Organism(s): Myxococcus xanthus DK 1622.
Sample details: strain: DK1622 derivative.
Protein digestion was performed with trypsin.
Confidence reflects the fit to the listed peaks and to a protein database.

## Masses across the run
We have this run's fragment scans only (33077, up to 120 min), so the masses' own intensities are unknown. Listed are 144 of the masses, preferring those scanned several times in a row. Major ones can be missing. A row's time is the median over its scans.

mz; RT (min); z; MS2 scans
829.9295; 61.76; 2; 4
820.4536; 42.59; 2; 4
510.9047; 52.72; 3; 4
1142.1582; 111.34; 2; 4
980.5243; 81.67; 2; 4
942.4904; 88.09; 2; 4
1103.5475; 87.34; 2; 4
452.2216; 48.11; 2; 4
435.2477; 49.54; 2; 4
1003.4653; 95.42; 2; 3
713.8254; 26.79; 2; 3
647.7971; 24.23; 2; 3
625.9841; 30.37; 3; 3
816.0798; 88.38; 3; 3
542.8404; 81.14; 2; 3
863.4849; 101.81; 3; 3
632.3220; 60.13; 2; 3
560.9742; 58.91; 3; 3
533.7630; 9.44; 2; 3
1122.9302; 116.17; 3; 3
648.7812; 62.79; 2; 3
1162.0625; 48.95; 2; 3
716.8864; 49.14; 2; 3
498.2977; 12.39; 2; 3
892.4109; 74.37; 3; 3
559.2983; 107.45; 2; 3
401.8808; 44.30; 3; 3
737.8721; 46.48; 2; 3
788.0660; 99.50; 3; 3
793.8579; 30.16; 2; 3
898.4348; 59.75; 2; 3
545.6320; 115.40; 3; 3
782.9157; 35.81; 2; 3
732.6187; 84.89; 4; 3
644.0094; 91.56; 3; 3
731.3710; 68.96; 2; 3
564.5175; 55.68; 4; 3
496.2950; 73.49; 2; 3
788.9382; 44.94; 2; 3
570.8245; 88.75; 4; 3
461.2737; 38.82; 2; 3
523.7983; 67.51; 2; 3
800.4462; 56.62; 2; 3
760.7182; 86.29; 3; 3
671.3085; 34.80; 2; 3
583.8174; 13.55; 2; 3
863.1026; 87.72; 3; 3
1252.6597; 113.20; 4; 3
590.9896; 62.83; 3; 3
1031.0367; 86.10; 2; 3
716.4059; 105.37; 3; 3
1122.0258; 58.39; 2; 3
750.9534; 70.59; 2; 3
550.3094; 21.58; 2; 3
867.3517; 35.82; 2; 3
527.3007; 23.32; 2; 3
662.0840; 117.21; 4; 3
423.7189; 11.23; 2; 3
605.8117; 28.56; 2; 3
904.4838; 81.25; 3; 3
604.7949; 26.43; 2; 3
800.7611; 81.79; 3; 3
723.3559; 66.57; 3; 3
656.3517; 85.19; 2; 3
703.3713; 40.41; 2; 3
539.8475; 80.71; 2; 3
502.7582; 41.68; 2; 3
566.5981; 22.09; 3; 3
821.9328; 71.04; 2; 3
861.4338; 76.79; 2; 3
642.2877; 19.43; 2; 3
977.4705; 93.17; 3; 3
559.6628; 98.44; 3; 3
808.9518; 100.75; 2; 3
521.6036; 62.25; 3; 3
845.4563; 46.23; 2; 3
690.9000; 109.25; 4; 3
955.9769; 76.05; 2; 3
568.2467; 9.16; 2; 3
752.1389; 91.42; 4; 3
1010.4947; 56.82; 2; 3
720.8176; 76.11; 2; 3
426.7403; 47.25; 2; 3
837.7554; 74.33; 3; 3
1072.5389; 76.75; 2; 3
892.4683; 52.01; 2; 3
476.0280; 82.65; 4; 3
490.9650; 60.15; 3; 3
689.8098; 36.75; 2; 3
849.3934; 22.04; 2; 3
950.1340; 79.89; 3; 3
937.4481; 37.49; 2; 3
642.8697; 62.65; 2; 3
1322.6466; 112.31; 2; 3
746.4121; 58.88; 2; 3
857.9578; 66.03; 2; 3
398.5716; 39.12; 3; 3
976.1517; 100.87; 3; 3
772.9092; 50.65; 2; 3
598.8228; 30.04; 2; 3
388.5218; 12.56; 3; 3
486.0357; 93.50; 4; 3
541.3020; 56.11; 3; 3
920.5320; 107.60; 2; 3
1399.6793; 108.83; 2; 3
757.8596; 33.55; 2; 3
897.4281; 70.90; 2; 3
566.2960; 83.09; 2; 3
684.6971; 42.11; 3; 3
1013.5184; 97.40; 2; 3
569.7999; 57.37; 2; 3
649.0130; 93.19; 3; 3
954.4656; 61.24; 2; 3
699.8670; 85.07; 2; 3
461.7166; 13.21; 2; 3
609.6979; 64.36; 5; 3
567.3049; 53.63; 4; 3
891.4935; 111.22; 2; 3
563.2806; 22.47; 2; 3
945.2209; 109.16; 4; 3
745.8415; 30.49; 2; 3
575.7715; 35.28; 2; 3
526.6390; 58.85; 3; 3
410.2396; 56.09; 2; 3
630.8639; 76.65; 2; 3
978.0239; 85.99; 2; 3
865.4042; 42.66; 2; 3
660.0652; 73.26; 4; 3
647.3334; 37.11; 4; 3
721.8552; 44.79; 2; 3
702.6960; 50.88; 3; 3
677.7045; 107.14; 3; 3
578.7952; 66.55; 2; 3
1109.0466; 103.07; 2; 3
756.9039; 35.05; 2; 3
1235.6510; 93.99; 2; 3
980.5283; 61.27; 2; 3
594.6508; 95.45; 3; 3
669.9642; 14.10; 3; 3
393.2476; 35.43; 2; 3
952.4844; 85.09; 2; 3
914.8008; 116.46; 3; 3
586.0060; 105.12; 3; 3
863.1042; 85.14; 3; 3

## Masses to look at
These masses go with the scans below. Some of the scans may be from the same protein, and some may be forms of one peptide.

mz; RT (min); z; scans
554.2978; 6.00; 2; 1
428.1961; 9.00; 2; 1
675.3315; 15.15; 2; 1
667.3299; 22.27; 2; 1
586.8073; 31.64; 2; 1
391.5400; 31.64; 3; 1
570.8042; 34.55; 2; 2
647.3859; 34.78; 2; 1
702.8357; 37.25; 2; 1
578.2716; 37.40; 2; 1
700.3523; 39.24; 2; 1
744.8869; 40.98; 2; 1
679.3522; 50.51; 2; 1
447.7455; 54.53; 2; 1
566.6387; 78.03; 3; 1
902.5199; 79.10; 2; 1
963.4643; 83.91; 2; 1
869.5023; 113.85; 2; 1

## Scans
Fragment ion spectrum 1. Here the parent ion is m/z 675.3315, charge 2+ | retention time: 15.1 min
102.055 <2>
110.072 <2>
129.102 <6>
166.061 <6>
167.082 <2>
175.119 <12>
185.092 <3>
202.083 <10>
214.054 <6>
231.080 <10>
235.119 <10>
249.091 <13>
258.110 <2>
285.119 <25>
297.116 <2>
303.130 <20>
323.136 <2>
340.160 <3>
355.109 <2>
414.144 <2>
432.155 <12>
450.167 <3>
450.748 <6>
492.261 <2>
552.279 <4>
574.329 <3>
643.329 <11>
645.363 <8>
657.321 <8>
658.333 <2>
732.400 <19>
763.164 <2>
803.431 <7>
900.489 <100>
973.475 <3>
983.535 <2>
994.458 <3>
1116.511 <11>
Rank 1: SNTM(ox)PASAATQVR (0.90)
Protein: Response regulator (MXAN_4461, Q1D3Z1)
Assignments: [(175.119, "y1"), (574.329, "y5"), (645.363, "y6"), (732.400, "y7"), (803.431, "y8"), (900.489, "y9"), (450.748, "y9^2"), (202.083, "b2"), (303.130, "b3"), (450.167, "b4"), (285.119, "b3-18"), (432.155, "b4-18"), (643.329, "precursor-64^2"), (231.080, "int TM(ox)-18"), (249.091, "int TM(ox)")]

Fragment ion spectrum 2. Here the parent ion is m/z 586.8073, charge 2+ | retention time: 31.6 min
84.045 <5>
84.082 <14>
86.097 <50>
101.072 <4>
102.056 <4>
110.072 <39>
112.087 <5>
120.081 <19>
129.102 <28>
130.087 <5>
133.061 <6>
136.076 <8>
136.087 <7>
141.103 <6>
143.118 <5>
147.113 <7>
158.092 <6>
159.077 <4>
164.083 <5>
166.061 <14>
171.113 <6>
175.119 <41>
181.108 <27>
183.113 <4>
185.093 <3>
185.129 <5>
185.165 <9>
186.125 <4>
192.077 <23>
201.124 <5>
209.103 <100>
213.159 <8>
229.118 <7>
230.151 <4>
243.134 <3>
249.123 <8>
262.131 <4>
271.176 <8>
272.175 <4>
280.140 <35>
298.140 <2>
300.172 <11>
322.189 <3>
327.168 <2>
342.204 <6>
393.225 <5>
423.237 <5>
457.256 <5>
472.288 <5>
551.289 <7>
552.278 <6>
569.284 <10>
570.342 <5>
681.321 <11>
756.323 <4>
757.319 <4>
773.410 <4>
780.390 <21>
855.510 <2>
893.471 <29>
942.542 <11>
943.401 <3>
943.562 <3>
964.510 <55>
Rank 1: AHALVEETFR (0.99)
Protein: Conserved domain protein (MXAN_1193, Q1DD21)
Assignments: [(175.119, "y1"), (322.189, "y2"), (423.237, "y3"), (552.278, "y4"), (681.321, "y5"), (780.390, "y6"), (893.471, "y7"), (964.510, "y8"), (551.289, "y9^2"), (209.103, "b2"), (280.140, "b3"), (393.225, "b4"), (158.092, "y1-17"), (262.131, "b3-18"), (181.108, "a2"), (185.129, "int AL"), (185.165, "int LV-28"), (201.124, "int VE-28"), (213.159, "int LV"), (229.118, "int VE"), (249.123, "int TF"), (342.204, "int LVE"), (84.045, "imm. E-18"), (86.097, "imm. L/I"), (102.056, "imm. E"), (110.072, "imm. H"), (112.087, "imm. R-17"), (120.081, "imm. F")]

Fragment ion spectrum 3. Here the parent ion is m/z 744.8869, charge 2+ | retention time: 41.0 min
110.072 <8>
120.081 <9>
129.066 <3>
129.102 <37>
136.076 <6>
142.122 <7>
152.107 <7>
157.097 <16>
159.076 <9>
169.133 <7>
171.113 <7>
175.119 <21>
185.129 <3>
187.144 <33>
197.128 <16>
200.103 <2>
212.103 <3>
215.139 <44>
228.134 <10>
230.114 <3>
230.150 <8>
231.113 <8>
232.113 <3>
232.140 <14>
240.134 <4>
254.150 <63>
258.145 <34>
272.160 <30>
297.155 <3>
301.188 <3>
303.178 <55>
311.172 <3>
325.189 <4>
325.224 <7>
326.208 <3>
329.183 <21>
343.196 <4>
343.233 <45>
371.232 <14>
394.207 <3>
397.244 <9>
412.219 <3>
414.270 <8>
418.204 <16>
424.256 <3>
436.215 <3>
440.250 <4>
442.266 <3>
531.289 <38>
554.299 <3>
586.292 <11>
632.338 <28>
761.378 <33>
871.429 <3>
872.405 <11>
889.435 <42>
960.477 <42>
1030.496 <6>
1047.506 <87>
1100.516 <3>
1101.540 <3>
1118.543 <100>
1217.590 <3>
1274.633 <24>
Rank 1: LTGVASAQETLDAGR (0.99)
Protein: Conserved domain protein (MXAN_1193, Q1DD21)
Assignments: [(175.119, "y1"), (232.140, "y2"), (303.178, "y3"), (418.204, "y4"), (531.289, "y5"), (632.338, "y6"), (761.378, "y7"), (889.435, "y8"), (960.477, "y9"), (1047.506, "y10"), (1118.543, "y11"), (1274.633, "y13"), (215.139, "b2"), (272.160, "b3"), (371.232, "b4"), (442.266, "b5"), (871.429, "y8-18"), (872.405, "y8-17"), (436.215, "y8-18^2"), (197.128, "b2-18"), (254.150, "b3-18"), (424.256, "b5-18"), (187.144, "a2"), (343.233, "a4"), (414.270, "a5"), (129.066, "int AG"), (129.102, "int GV-28"), (157.097, "int GV"), (159.076, "int TG"), (171.113, "int VA"), (200.103, "int AQ"), (212.103, "int ASA-18"), (228.134, "int GVA"), (230.114, "int ASA"), (240.134, "int TGV-18"), (258.145, "int TGV"), (329.183, "int TGVA")]

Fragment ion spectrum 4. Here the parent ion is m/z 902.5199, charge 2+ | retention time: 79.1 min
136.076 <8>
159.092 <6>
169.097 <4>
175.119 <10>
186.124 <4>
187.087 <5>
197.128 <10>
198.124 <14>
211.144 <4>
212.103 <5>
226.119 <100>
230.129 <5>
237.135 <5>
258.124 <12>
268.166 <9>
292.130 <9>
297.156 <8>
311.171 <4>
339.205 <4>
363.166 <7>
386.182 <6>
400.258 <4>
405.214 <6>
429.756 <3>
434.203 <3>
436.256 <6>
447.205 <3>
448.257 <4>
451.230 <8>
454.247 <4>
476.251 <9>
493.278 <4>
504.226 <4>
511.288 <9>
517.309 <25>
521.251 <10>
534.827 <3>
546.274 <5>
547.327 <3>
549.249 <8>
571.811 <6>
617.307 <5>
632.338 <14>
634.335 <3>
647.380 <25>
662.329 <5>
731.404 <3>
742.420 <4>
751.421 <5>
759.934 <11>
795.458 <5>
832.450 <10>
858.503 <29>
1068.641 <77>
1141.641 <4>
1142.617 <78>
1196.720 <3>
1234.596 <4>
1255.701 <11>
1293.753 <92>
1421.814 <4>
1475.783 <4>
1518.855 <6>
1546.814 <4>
Rank 1: LTAPQPQPLPTLTSALR (0.99)
Protein: Conserved domain protein (MXAN_1193, Q1DD21)
Assignments: [(175.119, "y1"), (547.327, "y5"), (858.503, "y8"), (429.756, "y8^2"), (1068.641, "y10"), (534.827, "y10^2"), (1293.753, "y12"), (647.380, "y12^2"), (1421.814, "y13"), (1518.855, "y14"), (759.934, "y14^2"), (795.458, "y15^2"), (511.288, "b5"), (751.421, "y14-17^2"), (197.128, "b2-18"), (268.166, "b3-18"), (493.278, "b5-18"), (297.156, "int APQ"), (339.205, "int QPL"), (436.256, "int PQPL"), (451.230, "int PQPQ")]

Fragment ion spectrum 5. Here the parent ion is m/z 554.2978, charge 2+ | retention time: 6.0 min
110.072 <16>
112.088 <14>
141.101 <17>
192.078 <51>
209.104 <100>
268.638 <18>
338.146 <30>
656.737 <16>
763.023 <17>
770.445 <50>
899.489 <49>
Rank 1: AHEALGERPK (0.60) / another sequence or form (0.40)
Protein: Conserved domain protein (MXAN_1193, Q1DD21), if the peptide is right
Assignments: [(770.445, "y7"), (899.489, "y8"), (209.104, "b2"), (338.146, "b3"), (110.072, "imm. H"), (112.088, "imm. R-17")]

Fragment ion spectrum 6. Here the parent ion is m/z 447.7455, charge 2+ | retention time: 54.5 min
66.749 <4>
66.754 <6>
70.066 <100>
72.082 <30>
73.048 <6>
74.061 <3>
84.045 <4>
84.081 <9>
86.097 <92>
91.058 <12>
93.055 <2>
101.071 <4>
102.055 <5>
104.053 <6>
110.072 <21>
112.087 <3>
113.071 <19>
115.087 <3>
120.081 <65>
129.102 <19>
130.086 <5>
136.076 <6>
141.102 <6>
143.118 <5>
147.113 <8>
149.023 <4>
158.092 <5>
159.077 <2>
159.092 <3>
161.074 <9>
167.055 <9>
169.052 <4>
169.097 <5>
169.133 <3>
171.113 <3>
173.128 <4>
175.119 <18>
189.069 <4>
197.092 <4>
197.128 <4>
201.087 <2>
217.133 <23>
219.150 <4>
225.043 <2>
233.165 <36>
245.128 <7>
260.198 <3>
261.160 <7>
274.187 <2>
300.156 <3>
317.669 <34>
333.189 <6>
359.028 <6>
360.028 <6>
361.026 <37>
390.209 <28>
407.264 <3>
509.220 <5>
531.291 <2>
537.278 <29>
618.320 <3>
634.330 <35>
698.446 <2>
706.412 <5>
Rank 1: FLPFGTGR (0.99)
Protein: Conserved domain protein (MXAN_1193, Q1DD21)
Assignments: [(175.119, "y1"), (333.189, "y3"), (390.209, "y4"), (537.278, "y5"), (634.330, "y6"), (317.669, "y6^2"), (261.160, "b2"), (158.092, "y1-17"), (233.165, "a2"), (159.077, "int GT"), (217.133, "int PF-28"), (245.128, "int PF"), (70.066, "imm. P"), (74.061, "imm. T"), (86.097, "imm. L/I"), (112.087, "imm. R-17"), (120.081, "imm. F")]

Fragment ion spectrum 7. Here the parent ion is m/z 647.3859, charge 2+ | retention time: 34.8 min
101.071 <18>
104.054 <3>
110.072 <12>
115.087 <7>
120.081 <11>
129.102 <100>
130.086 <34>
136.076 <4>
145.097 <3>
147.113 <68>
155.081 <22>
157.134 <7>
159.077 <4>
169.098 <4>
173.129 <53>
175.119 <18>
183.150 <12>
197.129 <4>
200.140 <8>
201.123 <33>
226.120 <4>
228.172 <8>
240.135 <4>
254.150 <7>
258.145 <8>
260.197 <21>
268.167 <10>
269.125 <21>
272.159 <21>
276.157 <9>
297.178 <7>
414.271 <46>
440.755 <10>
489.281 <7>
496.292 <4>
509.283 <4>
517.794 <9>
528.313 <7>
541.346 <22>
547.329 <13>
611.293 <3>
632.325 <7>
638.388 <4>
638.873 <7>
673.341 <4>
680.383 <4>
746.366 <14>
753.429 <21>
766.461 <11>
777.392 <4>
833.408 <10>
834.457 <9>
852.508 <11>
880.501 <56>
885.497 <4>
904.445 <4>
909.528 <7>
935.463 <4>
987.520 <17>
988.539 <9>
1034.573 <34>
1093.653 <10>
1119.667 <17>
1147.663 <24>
Rank 1: SLALRPQNPGLK (0.99)
Protein: Conserved domain protein (MXAN_1193, Q1DD21)
Assignments: [(147.113, "y1"), (260.197, "y2"), (414.271, "y4"), (528.313, "y5"), (753.429, "y7"), (909.528, "y8"), (1093.653, "y10"), (547.329, "y10^2"), (201.123, "b2"), (272.159, "b3"), (541.346, "b5"), (766.461, "b7"), (880.501, "b8"), (440.755, "b8^2"), (489.281, "b9^2"), (1034.573, "b10"), (517.794, "b10^2"), (1147.663, "b11"), (129.102, "y1-18"), (130.086, "y1-17"), (254.150, "b3-18"), (509.283, "b10-17^2"), (173.129, "a2"), (852.508, "a8"), (1119.667, "a11"), (638.873, "precursor-17^2"), (155.081, "int PG"), (226.120, "int PQ"), (268.167, "int PGL"), (269.125, "int NPG"), (101.071, "imm. Q")]

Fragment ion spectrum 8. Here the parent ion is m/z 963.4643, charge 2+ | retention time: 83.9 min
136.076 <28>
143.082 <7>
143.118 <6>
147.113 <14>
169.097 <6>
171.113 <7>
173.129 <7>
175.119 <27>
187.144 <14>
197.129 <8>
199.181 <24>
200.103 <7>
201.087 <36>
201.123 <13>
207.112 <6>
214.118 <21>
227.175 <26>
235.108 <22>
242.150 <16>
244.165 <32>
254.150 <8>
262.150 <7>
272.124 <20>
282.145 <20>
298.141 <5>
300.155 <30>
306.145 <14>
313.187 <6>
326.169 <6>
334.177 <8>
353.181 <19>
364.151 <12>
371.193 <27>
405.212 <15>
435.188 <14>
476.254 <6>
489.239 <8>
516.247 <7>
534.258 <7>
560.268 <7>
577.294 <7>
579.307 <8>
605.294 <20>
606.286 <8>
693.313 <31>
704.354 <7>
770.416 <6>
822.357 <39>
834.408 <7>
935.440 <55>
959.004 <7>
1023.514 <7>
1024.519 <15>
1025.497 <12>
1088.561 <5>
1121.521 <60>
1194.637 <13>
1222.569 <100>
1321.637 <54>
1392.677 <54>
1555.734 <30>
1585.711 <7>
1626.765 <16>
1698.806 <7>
Rank 1: EAVAYAVTWLESSQESR (0.99)
Protein: Conserved domain protein (MXAN_1193, Q1DD21)
Assignments: [(175.119, "y1"), (262.150, "y2"), (606.286, "y5"), (693.313, "y6"), (822.357, "y7"), (935.440, "y8"), (1121.521, "y9"), (1222.569, "y10"), (1321.637, "y11"), (1392.677, "y12"), (1555.734, "y13"), (1626.765, "y14"), (201.087, "b2"), (300.155, "b3"), (371.193, "b4"), (534.258, "b5"), (605.294, "b6"), (704.354, "b7"), (282.145, "b3-18"), (353.181, "b4-18"), (516.247, "b5-18"), (577.294, "a6"), (143.118, "int AV-28"), (171.113, "int AV"), (173.129, "int VT-28"), (201.123, "int VT"), (207.112, "int AY-28"), (235.108, "int AY"), (242.150, "int AVA"), (306.145, "int AYA"), (334.177, "int VAY"), (405.212, "int AVAY"), (136.076, "imm. Y")]

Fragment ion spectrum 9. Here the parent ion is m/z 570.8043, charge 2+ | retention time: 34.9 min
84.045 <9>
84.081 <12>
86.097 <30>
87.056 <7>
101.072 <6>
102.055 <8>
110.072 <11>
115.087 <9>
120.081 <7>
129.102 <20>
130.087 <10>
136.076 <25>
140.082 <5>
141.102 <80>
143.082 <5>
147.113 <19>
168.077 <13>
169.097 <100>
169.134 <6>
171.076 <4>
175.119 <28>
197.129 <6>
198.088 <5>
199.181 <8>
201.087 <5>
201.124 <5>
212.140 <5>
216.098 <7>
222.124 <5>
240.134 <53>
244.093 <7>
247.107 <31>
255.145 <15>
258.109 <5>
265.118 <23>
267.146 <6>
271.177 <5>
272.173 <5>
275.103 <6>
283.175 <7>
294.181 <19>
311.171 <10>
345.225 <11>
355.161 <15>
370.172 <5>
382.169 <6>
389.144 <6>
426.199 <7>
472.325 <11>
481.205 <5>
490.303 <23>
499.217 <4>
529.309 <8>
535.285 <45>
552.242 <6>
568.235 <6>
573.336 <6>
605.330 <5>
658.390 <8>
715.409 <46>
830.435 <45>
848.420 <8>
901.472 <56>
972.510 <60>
Rank 1: APAADGGEALLR (0.99)
Protein: Response regulator (MXAN_4461, Q1D3Z1)
Assignments: [(175.119, "y1"), (472.325, "y4"), (658.390, "y6"), (715.409, "y7"), (830.435, "y8"), (901.472, "y9"), (972.510, "y10"), (535.285, "y11^2"), (169.097, "b2"), (240.134, "b3"), (311.171, "b4"), (426.199, "b5"), (271.177, "y2-17"), (222.124, "b3-18"), (141.102, "a2"), (212.140, "a3"), (283.175, "a4"), (115.087, "int AA-28"), (143.082, "int AA"), (201.087, "int EA"), (244.093, "int ADG"), (258.109, "int AAD"), (355.161, "int PAAD"), (84.045, "imm. E-18"), (86.097, "imm. L/I"), (102.055, "imm. E")]

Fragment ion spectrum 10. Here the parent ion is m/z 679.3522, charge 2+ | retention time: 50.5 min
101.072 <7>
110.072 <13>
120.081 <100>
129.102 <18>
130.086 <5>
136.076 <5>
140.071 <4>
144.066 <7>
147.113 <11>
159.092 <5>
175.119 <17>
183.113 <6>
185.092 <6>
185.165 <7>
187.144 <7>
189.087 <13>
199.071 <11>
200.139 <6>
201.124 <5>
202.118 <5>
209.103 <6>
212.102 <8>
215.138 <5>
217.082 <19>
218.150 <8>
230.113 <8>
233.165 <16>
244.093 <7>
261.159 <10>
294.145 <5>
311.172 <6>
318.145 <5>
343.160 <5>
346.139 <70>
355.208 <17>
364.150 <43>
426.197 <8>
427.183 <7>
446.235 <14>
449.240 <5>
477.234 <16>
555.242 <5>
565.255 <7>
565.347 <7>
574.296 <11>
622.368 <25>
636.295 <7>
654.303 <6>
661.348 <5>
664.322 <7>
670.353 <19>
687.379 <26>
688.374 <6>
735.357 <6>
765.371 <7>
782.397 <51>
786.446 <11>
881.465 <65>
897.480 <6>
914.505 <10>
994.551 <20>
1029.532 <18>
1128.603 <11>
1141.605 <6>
Rank 1: QTVDQVLQGVDR (0.90)
Protein: Conserved domain protein (MXAN_1193, Q1DD21)
Assignments: [(175.119, "y1"), (446.235, "y4"), (574.296, "y5"), (687.379, "y6"), (786.446, "y7"), (914.505, "y8"), (1029.532, "y9"), (1128.603, "y10"), (230.113, "b2"), (897.480, "y8-17"), (449.240, "y8-17^2"), (212.102, "b2-18"), (311.172, "b3-18"), (426.197, "b4-18"), (427.183, "b4-17"), (555.242, "b5-17"), (654.303, "b6-17"), (101.072, "a1"), (202.118, "a2"), (670.353, "precursor-18^2"), (343.160, "int VDQ")]
Likely interfering peptide: DTFIVC(cam)GPLHAK, charge 2, m/z 679.35; its peaks: y1 147.113, b2 217.082, y2 218.150, y3 355.208, b3 364.150, b4 477.234, y5 565.347, y6 622.368, y7 782.397, y8 881.465, y9 994.551

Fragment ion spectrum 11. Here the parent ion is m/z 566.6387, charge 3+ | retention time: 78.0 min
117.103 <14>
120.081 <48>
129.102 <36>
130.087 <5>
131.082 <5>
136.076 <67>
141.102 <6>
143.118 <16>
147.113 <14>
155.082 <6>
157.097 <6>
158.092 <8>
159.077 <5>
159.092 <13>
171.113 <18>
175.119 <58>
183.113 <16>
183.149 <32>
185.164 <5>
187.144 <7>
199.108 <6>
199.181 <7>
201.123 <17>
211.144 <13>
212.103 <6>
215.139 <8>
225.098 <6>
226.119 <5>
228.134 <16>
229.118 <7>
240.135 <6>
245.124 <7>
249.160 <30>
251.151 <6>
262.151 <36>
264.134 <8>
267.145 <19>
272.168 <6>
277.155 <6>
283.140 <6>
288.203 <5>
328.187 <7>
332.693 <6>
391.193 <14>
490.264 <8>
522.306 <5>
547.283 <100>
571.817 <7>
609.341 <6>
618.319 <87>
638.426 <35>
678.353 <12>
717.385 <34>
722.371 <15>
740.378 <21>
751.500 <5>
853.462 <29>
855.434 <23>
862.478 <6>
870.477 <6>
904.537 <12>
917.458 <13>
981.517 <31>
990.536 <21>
Rank 1: ASLIHSMLQVAGVESR (0.99)
Protein: Conserved domain protein (MXAN_1193, Q1DD21)
Assignments: [(175.119, "y1"), (262.151, "y2"), (391.193, "y3"), (490.264, "y4"), (547.283, "y5"), (618.319, "y6"), (717.385, "y7"), (159.077, "b2"), (522.306, "b5"), (609.341, "b6"), (740.378, "b7"), (853.462, "b8"), (981.517, "b9"), (158.092, "y1-17"), (245.124, "y2-17"), (722.371, "b7-18"), (131.082, "a2"), (129.102, "int GV-28"), (143.118, "int VA-28"), (157.097, "int GV"), (171.113, "int VA"), (183.113, "int SL-18"), (201.123, "int SL"), (225.098, "int HS"), (228.134, "int QV"), (229.118, "int VE"), (251.151, "int IH")]

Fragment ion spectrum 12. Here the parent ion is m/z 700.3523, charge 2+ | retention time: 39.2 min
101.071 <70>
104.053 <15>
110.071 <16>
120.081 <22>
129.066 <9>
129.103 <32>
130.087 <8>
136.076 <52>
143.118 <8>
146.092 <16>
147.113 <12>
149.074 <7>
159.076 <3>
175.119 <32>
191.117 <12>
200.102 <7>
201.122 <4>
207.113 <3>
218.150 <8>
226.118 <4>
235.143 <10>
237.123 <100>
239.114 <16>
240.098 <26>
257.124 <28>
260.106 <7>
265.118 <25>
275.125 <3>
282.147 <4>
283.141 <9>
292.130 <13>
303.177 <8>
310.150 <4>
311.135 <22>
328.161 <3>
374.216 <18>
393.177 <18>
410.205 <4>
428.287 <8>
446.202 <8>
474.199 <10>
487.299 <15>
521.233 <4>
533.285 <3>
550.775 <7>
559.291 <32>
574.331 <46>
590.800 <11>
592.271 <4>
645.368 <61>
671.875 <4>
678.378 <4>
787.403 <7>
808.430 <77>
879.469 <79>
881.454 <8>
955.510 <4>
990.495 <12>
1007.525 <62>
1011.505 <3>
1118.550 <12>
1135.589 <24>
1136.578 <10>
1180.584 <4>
Rank 1: TYQQAYASLAQR (0.99)
Protein: Conserved domain protein (MXAN_1193, Q1DD21)
Assignments: [(175.119, "y1"), (303.177, "y2"), (374.216, "y3"), (487.299, "y4"), (574.331, "y5"), (645.368, "y6"), (808.430, "y7"), (879.469, "y8"), (1007.525, "y9"), (1135.589, "y10"), (265.118, "b2"), (393.177, "b3"), (521.233, "b4"), (592.271, "b5"), (990.495, "y9-17"), (1118.550, "y10-17"), (559.291, "y10-18^2"), (237.123, "a2"), (159.076, "int AS"), (200.102, "int QA"), (201.122, "int SL"), (257.124, "int QQ"), (292.130, "int YQ"), (328.161, "int QQA"), (101.071, "imm. Q"), (136.076, "imm. Y")]

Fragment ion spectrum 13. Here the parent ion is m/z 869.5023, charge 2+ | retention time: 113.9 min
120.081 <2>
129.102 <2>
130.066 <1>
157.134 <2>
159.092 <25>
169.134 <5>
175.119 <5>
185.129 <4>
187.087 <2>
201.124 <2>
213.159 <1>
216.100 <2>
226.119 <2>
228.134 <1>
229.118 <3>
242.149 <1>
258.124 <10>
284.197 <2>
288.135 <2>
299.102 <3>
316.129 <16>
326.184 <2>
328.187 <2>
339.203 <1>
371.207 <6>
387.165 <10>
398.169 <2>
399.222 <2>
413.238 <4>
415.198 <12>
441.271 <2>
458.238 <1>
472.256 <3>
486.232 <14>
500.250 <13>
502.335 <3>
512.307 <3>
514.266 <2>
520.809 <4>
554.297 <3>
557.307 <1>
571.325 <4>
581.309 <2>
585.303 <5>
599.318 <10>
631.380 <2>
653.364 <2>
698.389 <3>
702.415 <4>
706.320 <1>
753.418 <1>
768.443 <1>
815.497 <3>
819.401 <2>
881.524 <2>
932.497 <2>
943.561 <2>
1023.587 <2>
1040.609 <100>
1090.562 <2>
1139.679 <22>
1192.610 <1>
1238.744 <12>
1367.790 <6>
Rank 1: IAWEVVPQLAETIIR (0.99)
Protein: Response regulator (MXAN_4461, Q1D3Z1)
Assignments: [(175.119, "y1"), (502.335, "y4"), (631.380, "y5"), (702.415, "y6"), (815.497, "y7"), (943.561, "y8"), (1040.609, "y9"), (520.809, "y9^2"), (1139.679, "y10"), (1238.744, "y11"), (1367.790, "y12"), (185.129, "b2"), (371.207, "b3"), (500.250, "b4"), (599.318, "b5"), (698.389, "b6"), (1023.587, "y9-17"), (581.309, "b5-18"), (157.134, "a2"), (472.256, "a4"), (571.325, "a5"), (201.124, "int EV-28"), (226.119, "int PQ"), (229.118, "int EV"), (242.149, "int QL"), (258.124, "int AW"), (288.135, "int WE-28"), (316.129, "int WE"), (328.187, "int EVV"), (339.203, "int PQL"), (387.165, "int AWE"), (415.198, "int WEV"), (486.232, "int AWEV"), (514.266, "int WEVV"), (159.092, "imm. W")]

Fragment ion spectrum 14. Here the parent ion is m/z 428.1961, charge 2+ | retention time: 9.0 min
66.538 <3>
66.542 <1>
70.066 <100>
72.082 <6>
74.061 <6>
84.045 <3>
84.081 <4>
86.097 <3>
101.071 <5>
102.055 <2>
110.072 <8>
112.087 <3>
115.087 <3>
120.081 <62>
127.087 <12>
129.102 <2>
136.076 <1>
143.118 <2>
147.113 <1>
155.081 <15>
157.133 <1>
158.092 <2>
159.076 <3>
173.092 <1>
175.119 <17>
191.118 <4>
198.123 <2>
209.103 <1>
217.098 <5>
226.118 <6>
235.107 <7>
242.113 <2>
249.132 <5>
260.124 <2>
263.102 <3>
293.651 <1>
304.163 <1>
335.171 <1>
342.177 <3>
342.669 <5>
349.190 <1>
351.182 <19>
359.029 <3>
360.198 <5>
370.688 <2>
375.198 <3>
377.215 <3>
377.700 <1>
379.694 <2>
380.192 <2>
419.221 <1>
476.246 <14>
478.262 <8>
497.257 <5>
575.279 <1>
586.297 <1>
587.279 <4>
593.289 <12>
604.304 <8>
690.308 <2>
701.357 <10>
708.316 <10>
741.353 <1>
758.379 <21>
Rank 1: FDDTTTR (0.99)
Protein: Conserved domain protein (MXAN_1193, Q1DD21)
Assignments: [(175.119, "y1"), (377.215, "y3"), (478.262, "y4"), (593.289, "y5"), (708.316, "y6"), (263.102, "b2"), (158.092, "y1-17"), (575.279, "y5-18"), (690.308, "y6-18"), (235.107, "a2"), (74.061, "imm. T"), (112.087, "imm. R-17"), (120.081, "imm. F")]

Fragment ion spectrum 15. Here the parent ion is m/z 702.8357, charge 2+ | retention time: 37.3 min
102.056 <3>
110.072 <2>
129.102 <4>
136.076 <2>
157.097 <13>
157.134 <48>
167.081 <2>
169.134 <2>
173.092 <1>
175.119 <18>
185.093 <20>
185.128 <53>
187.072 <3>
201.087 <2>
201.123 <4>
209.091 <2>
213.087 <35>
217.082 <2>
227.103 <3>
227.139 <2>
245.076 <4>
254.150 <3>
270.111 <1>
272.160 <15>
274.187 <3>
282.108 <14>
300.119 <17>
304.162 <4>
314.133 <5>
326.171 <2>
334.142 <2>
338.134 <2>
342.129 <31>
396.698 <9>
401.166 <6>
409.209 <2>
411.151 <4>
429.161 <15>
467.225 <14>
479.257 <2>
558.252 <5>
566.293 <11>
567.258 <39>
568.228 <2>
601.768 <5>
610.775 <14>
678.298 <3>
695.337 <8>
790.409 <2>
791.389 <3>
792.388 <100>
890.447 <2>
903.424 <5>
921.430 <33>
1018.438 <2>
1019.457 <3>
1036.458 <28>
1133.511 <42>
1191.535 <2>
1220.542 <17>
Rank 1: ALSPDEPEVYER (0.99)
Protein: Conserved domain protein (MXAN_1193, Q1DD21)
Assignments: [(175.119, "y1"), (304.162, "y2"), (467.225, "y3"), (566.293, "y4"), (695.337, "y5"), (792.388, "y6"), (396.698, "y6^2"), (921.430, "y7"), (1036.458, "y8"), (1133.511, "y9"), (567.258, "y9^2"), (1220.542, "y10"), (610.775, "y10^2"), (185.128, "b2"), (272.160, "b3"), (903.424, "y7-18"), (1018.438, "y8-18"), (558.252, "y9-18^2"), (601.768, "y10-18^2"), (254.150, "b3-18"), (157.134, "a2"), (157.097, "int SP-28"), (167.081, "int SP-18"), (185.093, "int SP"), (201.123, "int LS"), (209.091, "int EP-18"), (213.087, "int PD"), (217.082, "int DE-28"), (227.103, "int EP"), (245.076, "int DE"), (282.108, "int SPD-18"), (300.119, "int SPD"), (326.171, "int PEV"), (342.129, "int PDE"), (429.161, "int SPDE"), (568.228, "int PDEPE"), (102.056, "imm. E"), (136.076, "imm. Y")]

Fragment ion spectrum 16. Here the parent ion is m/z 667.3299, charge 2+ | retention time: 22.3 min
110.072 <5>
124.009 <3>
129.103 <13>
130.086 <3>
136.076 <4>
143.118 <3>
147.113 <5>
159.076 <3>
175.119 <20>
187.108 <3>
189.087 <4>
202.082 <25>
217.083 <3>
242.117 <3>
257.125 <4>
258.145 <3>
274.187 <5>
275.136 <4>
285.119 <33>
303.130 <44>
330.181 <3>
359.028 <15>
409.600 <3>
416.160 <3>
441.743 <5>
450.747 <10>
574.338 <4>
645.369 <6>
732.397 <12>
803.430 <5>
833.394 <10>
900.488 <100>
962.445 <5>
Relative to scan 1, this peptide measures about 16.00 Da lighter. Recurring here: scan 1's b3, y1, y5, y6, y7, y8, y9 and y9^2.
Rank 1: SNTMPASAATQVR (0.99)
Protein: Response regulator (MXAN_4461, Q1D3Z1)
Assignments: [(175.119, "y1"), (274.187, "y2"), (574.338, "y5"), (645.369, "y6"), (732.397, "y7"), (803.430, "y8"), (900.488, "y9"), (450.747, "y9^2"), (202.082, "b2"), (303.130, "b3"), (441.743, "y9-18^2"), (285.119, "b3-18"), (416.160, "b4-18"), (275.136, "a3"), (159.076, "int AS")]

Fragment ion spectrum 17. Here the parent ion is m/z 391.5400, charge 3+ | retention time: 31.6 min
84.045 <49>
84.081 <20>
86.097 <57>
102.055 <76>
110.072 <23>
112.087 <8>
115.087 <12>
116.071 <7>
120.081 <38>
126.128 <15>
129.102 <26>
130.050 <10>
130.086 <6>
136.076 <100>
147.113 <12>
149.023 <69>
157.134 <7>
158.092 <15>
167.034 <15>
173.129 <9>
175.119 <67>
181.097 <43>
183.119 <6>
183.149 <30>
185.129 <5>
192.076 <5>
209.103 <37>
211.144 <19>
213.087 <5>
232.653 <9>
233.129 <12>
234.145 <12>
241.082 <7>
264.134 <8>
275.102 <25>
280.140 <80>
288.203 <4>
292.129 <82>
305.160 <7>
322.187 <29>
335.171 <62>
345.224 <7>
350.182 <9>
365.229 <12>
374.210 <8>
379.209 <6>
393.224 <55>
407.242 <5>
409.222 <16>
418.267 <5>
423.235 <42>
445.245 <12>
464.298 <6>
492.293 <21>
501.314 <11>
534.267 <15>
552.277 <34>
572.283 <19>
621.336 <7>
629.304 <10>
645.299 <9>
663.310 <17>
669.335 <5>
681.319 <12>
The same neutral mass as scan 2, in a different charge state and at about the same time. Recurring here: scan 2's b2, b3, b4, y1, y2, y3, y4 and y5.
Rank 1: AHALVEETFR (0.99)
Protein: Conserved domain protein (MXAN_1193, Q1DD21)
Assignments: [(175.119, "y1"), (322.187, "y2"), (423.235, "y3"), (552.277, "y4"), (681.319, "y5"), (209.103, "b2"), (280.140, "b3"), (393.224, "b4"), (492.293, "b5"), (621.336, "b6"), (158.092, "y1-17"), (305.160, "y2-17"), (534.267, "y4-18"), (663.310, "y5-18"), (365.229, "a4"), (464.298, "a5"), (84.045, "imm. E-18"), (86.097, "imm. L/I"), (102.055, "imm. E"), (110.072, "imm. H"), (112.087, "imm. R-17"), (120.081, "imm. F")]

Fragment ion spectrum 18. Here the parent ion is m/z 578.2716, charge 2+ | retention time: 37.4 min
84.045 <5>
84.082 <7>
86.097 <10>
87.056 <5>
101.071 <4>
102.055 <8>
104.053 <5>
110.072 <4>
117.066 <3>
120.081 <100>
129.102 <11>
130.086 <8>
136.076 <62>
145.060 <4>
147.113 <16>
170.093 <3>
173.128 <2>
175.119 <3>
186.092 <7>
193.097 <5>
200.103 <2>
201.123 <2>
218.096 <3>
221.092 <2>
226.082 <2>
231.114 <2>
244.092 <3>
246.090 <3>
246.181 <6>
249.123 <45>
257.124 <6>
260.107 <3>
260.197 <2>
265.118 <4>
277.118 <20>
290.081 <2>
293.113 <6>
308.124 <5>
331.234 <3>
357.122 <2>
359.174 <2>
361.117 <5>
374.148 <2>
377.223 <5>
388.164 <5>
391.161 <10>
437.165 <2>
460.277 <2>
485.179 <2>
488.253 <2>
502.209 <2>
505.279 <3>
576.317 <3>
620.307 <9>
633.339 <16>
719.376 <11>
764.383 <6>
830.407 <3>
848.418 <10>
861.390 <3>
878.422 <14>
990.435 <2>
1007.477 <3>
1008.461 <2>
Rank 1: SGYEVC(cam)EALK (0.99)
Protein: Response regulator (MXAN_4461, Q1D3Z1)
Assignments: [(147.113, "y1"), (260.197, "y2"), (331.234, "y3"), (460.277, "y4"), (620.307, "y5"), (719.376, "y6"), (848.418, "y7"), (145.060, "b2"), (308.124, "b3"), (437.165, "b4"), (129.102, "y1-18"), (130.086, "y1-17"), (830.407, "y7-18"), (117.066, "a2"), (361.117, "int C(cam)EA"), (84.045, "imm. E-18"), (84.082, "imm. K-17"), (86.097, "imm. L/I"), (102.055, "imm. E"), (136.076, "imm. Y")]
Likely interfering peptide: FENMGAQMVK, charge 2, m/z 577.77; its peaks: y2 246.181, b2 277.118, y3 377.223, b3 391.161, y4 505.279, y5 576.317, y6 633.339, y7 764.383, y8 878.422

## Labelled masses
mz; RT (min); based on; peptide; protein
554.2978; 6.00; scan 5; AHEALGERPK (uncertain); Conserved domain protein (Q1DD21), if the peptide is right
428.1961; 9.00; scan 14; FDDTTTR; Conserved domain protein (Q1DD21)
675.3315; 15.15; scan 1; SNTM(ox)PASAATQVR; Response regulator (Q1D3Z1)
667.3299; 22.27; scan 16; SNTMPASAATQVR; Response regulator (Q1D3Z1)
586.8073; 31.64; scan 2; AHALVEETFR; Conserved domain protein (Q1DD21)
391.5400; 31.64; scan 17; AHALVEETFR; Conserved domain protein (Q1DD21)
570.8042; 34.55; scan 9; APAADGGEALLR; Response regulator (Q1D3Z1)
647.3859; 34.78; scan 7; SLALRPQNPGLK; Conserved domain protein (Q1DD21)
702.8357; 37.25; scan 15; ALSPDEPEVYER; Conserved domain protein (Q1DD21)
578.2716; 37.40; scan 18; SGYEVC(cam)EALK; Response regulator (Q1D3Z1)
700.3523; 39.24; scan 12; TYQQAYASLAQR; Conserved domain protein (Q1DD21)
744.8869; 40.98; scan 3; LTGVASAQETLDAGR; Conserved domain protein (Q1DD21)
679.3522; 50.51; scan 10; QTVDQVLQGVDR; Conserved domain protein (Q1DD21)
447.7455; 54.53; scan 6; FLPFGTGR; Conserved domain protein (Q1DD21)
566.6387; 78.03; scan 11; ASLIHSMLQVAGVESR; Conserved domain protein (Q1DD21)
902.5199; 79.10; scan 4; LTAPQPQPLPTLTSALR; Conserved domain protein (Q1DD21)
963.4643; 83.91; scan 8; EAVAYAVTWLESSQESR; Conserved domain protein (Q1DD21)
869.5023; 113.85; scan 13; IAWEVVPQLAETIIR; Response regulator (Q1D3Z1)

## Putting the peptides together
- Scans 1, 9, 13, 16 and 18: 4 peptides of Response regulator (MXAN_4461, Q1D3Z1). These scans cover residues 60-69, 124-136, 367-378 and 392-406 of its 420 residues.
- Scans 2, 3, 4, 6, 7, 8, 10, 11, 12, 14, 15 and 17: 11 peptides of Conserved domain protein (MXAN_1193, Q1DD21). These scans cover residues 180-196, 279-295, 428-437, 474-480, 539-550, 571-582, 773-787, 847-858, 908-923 and 1097-1116 of its 1219 residues. Scan 5 may belong here too.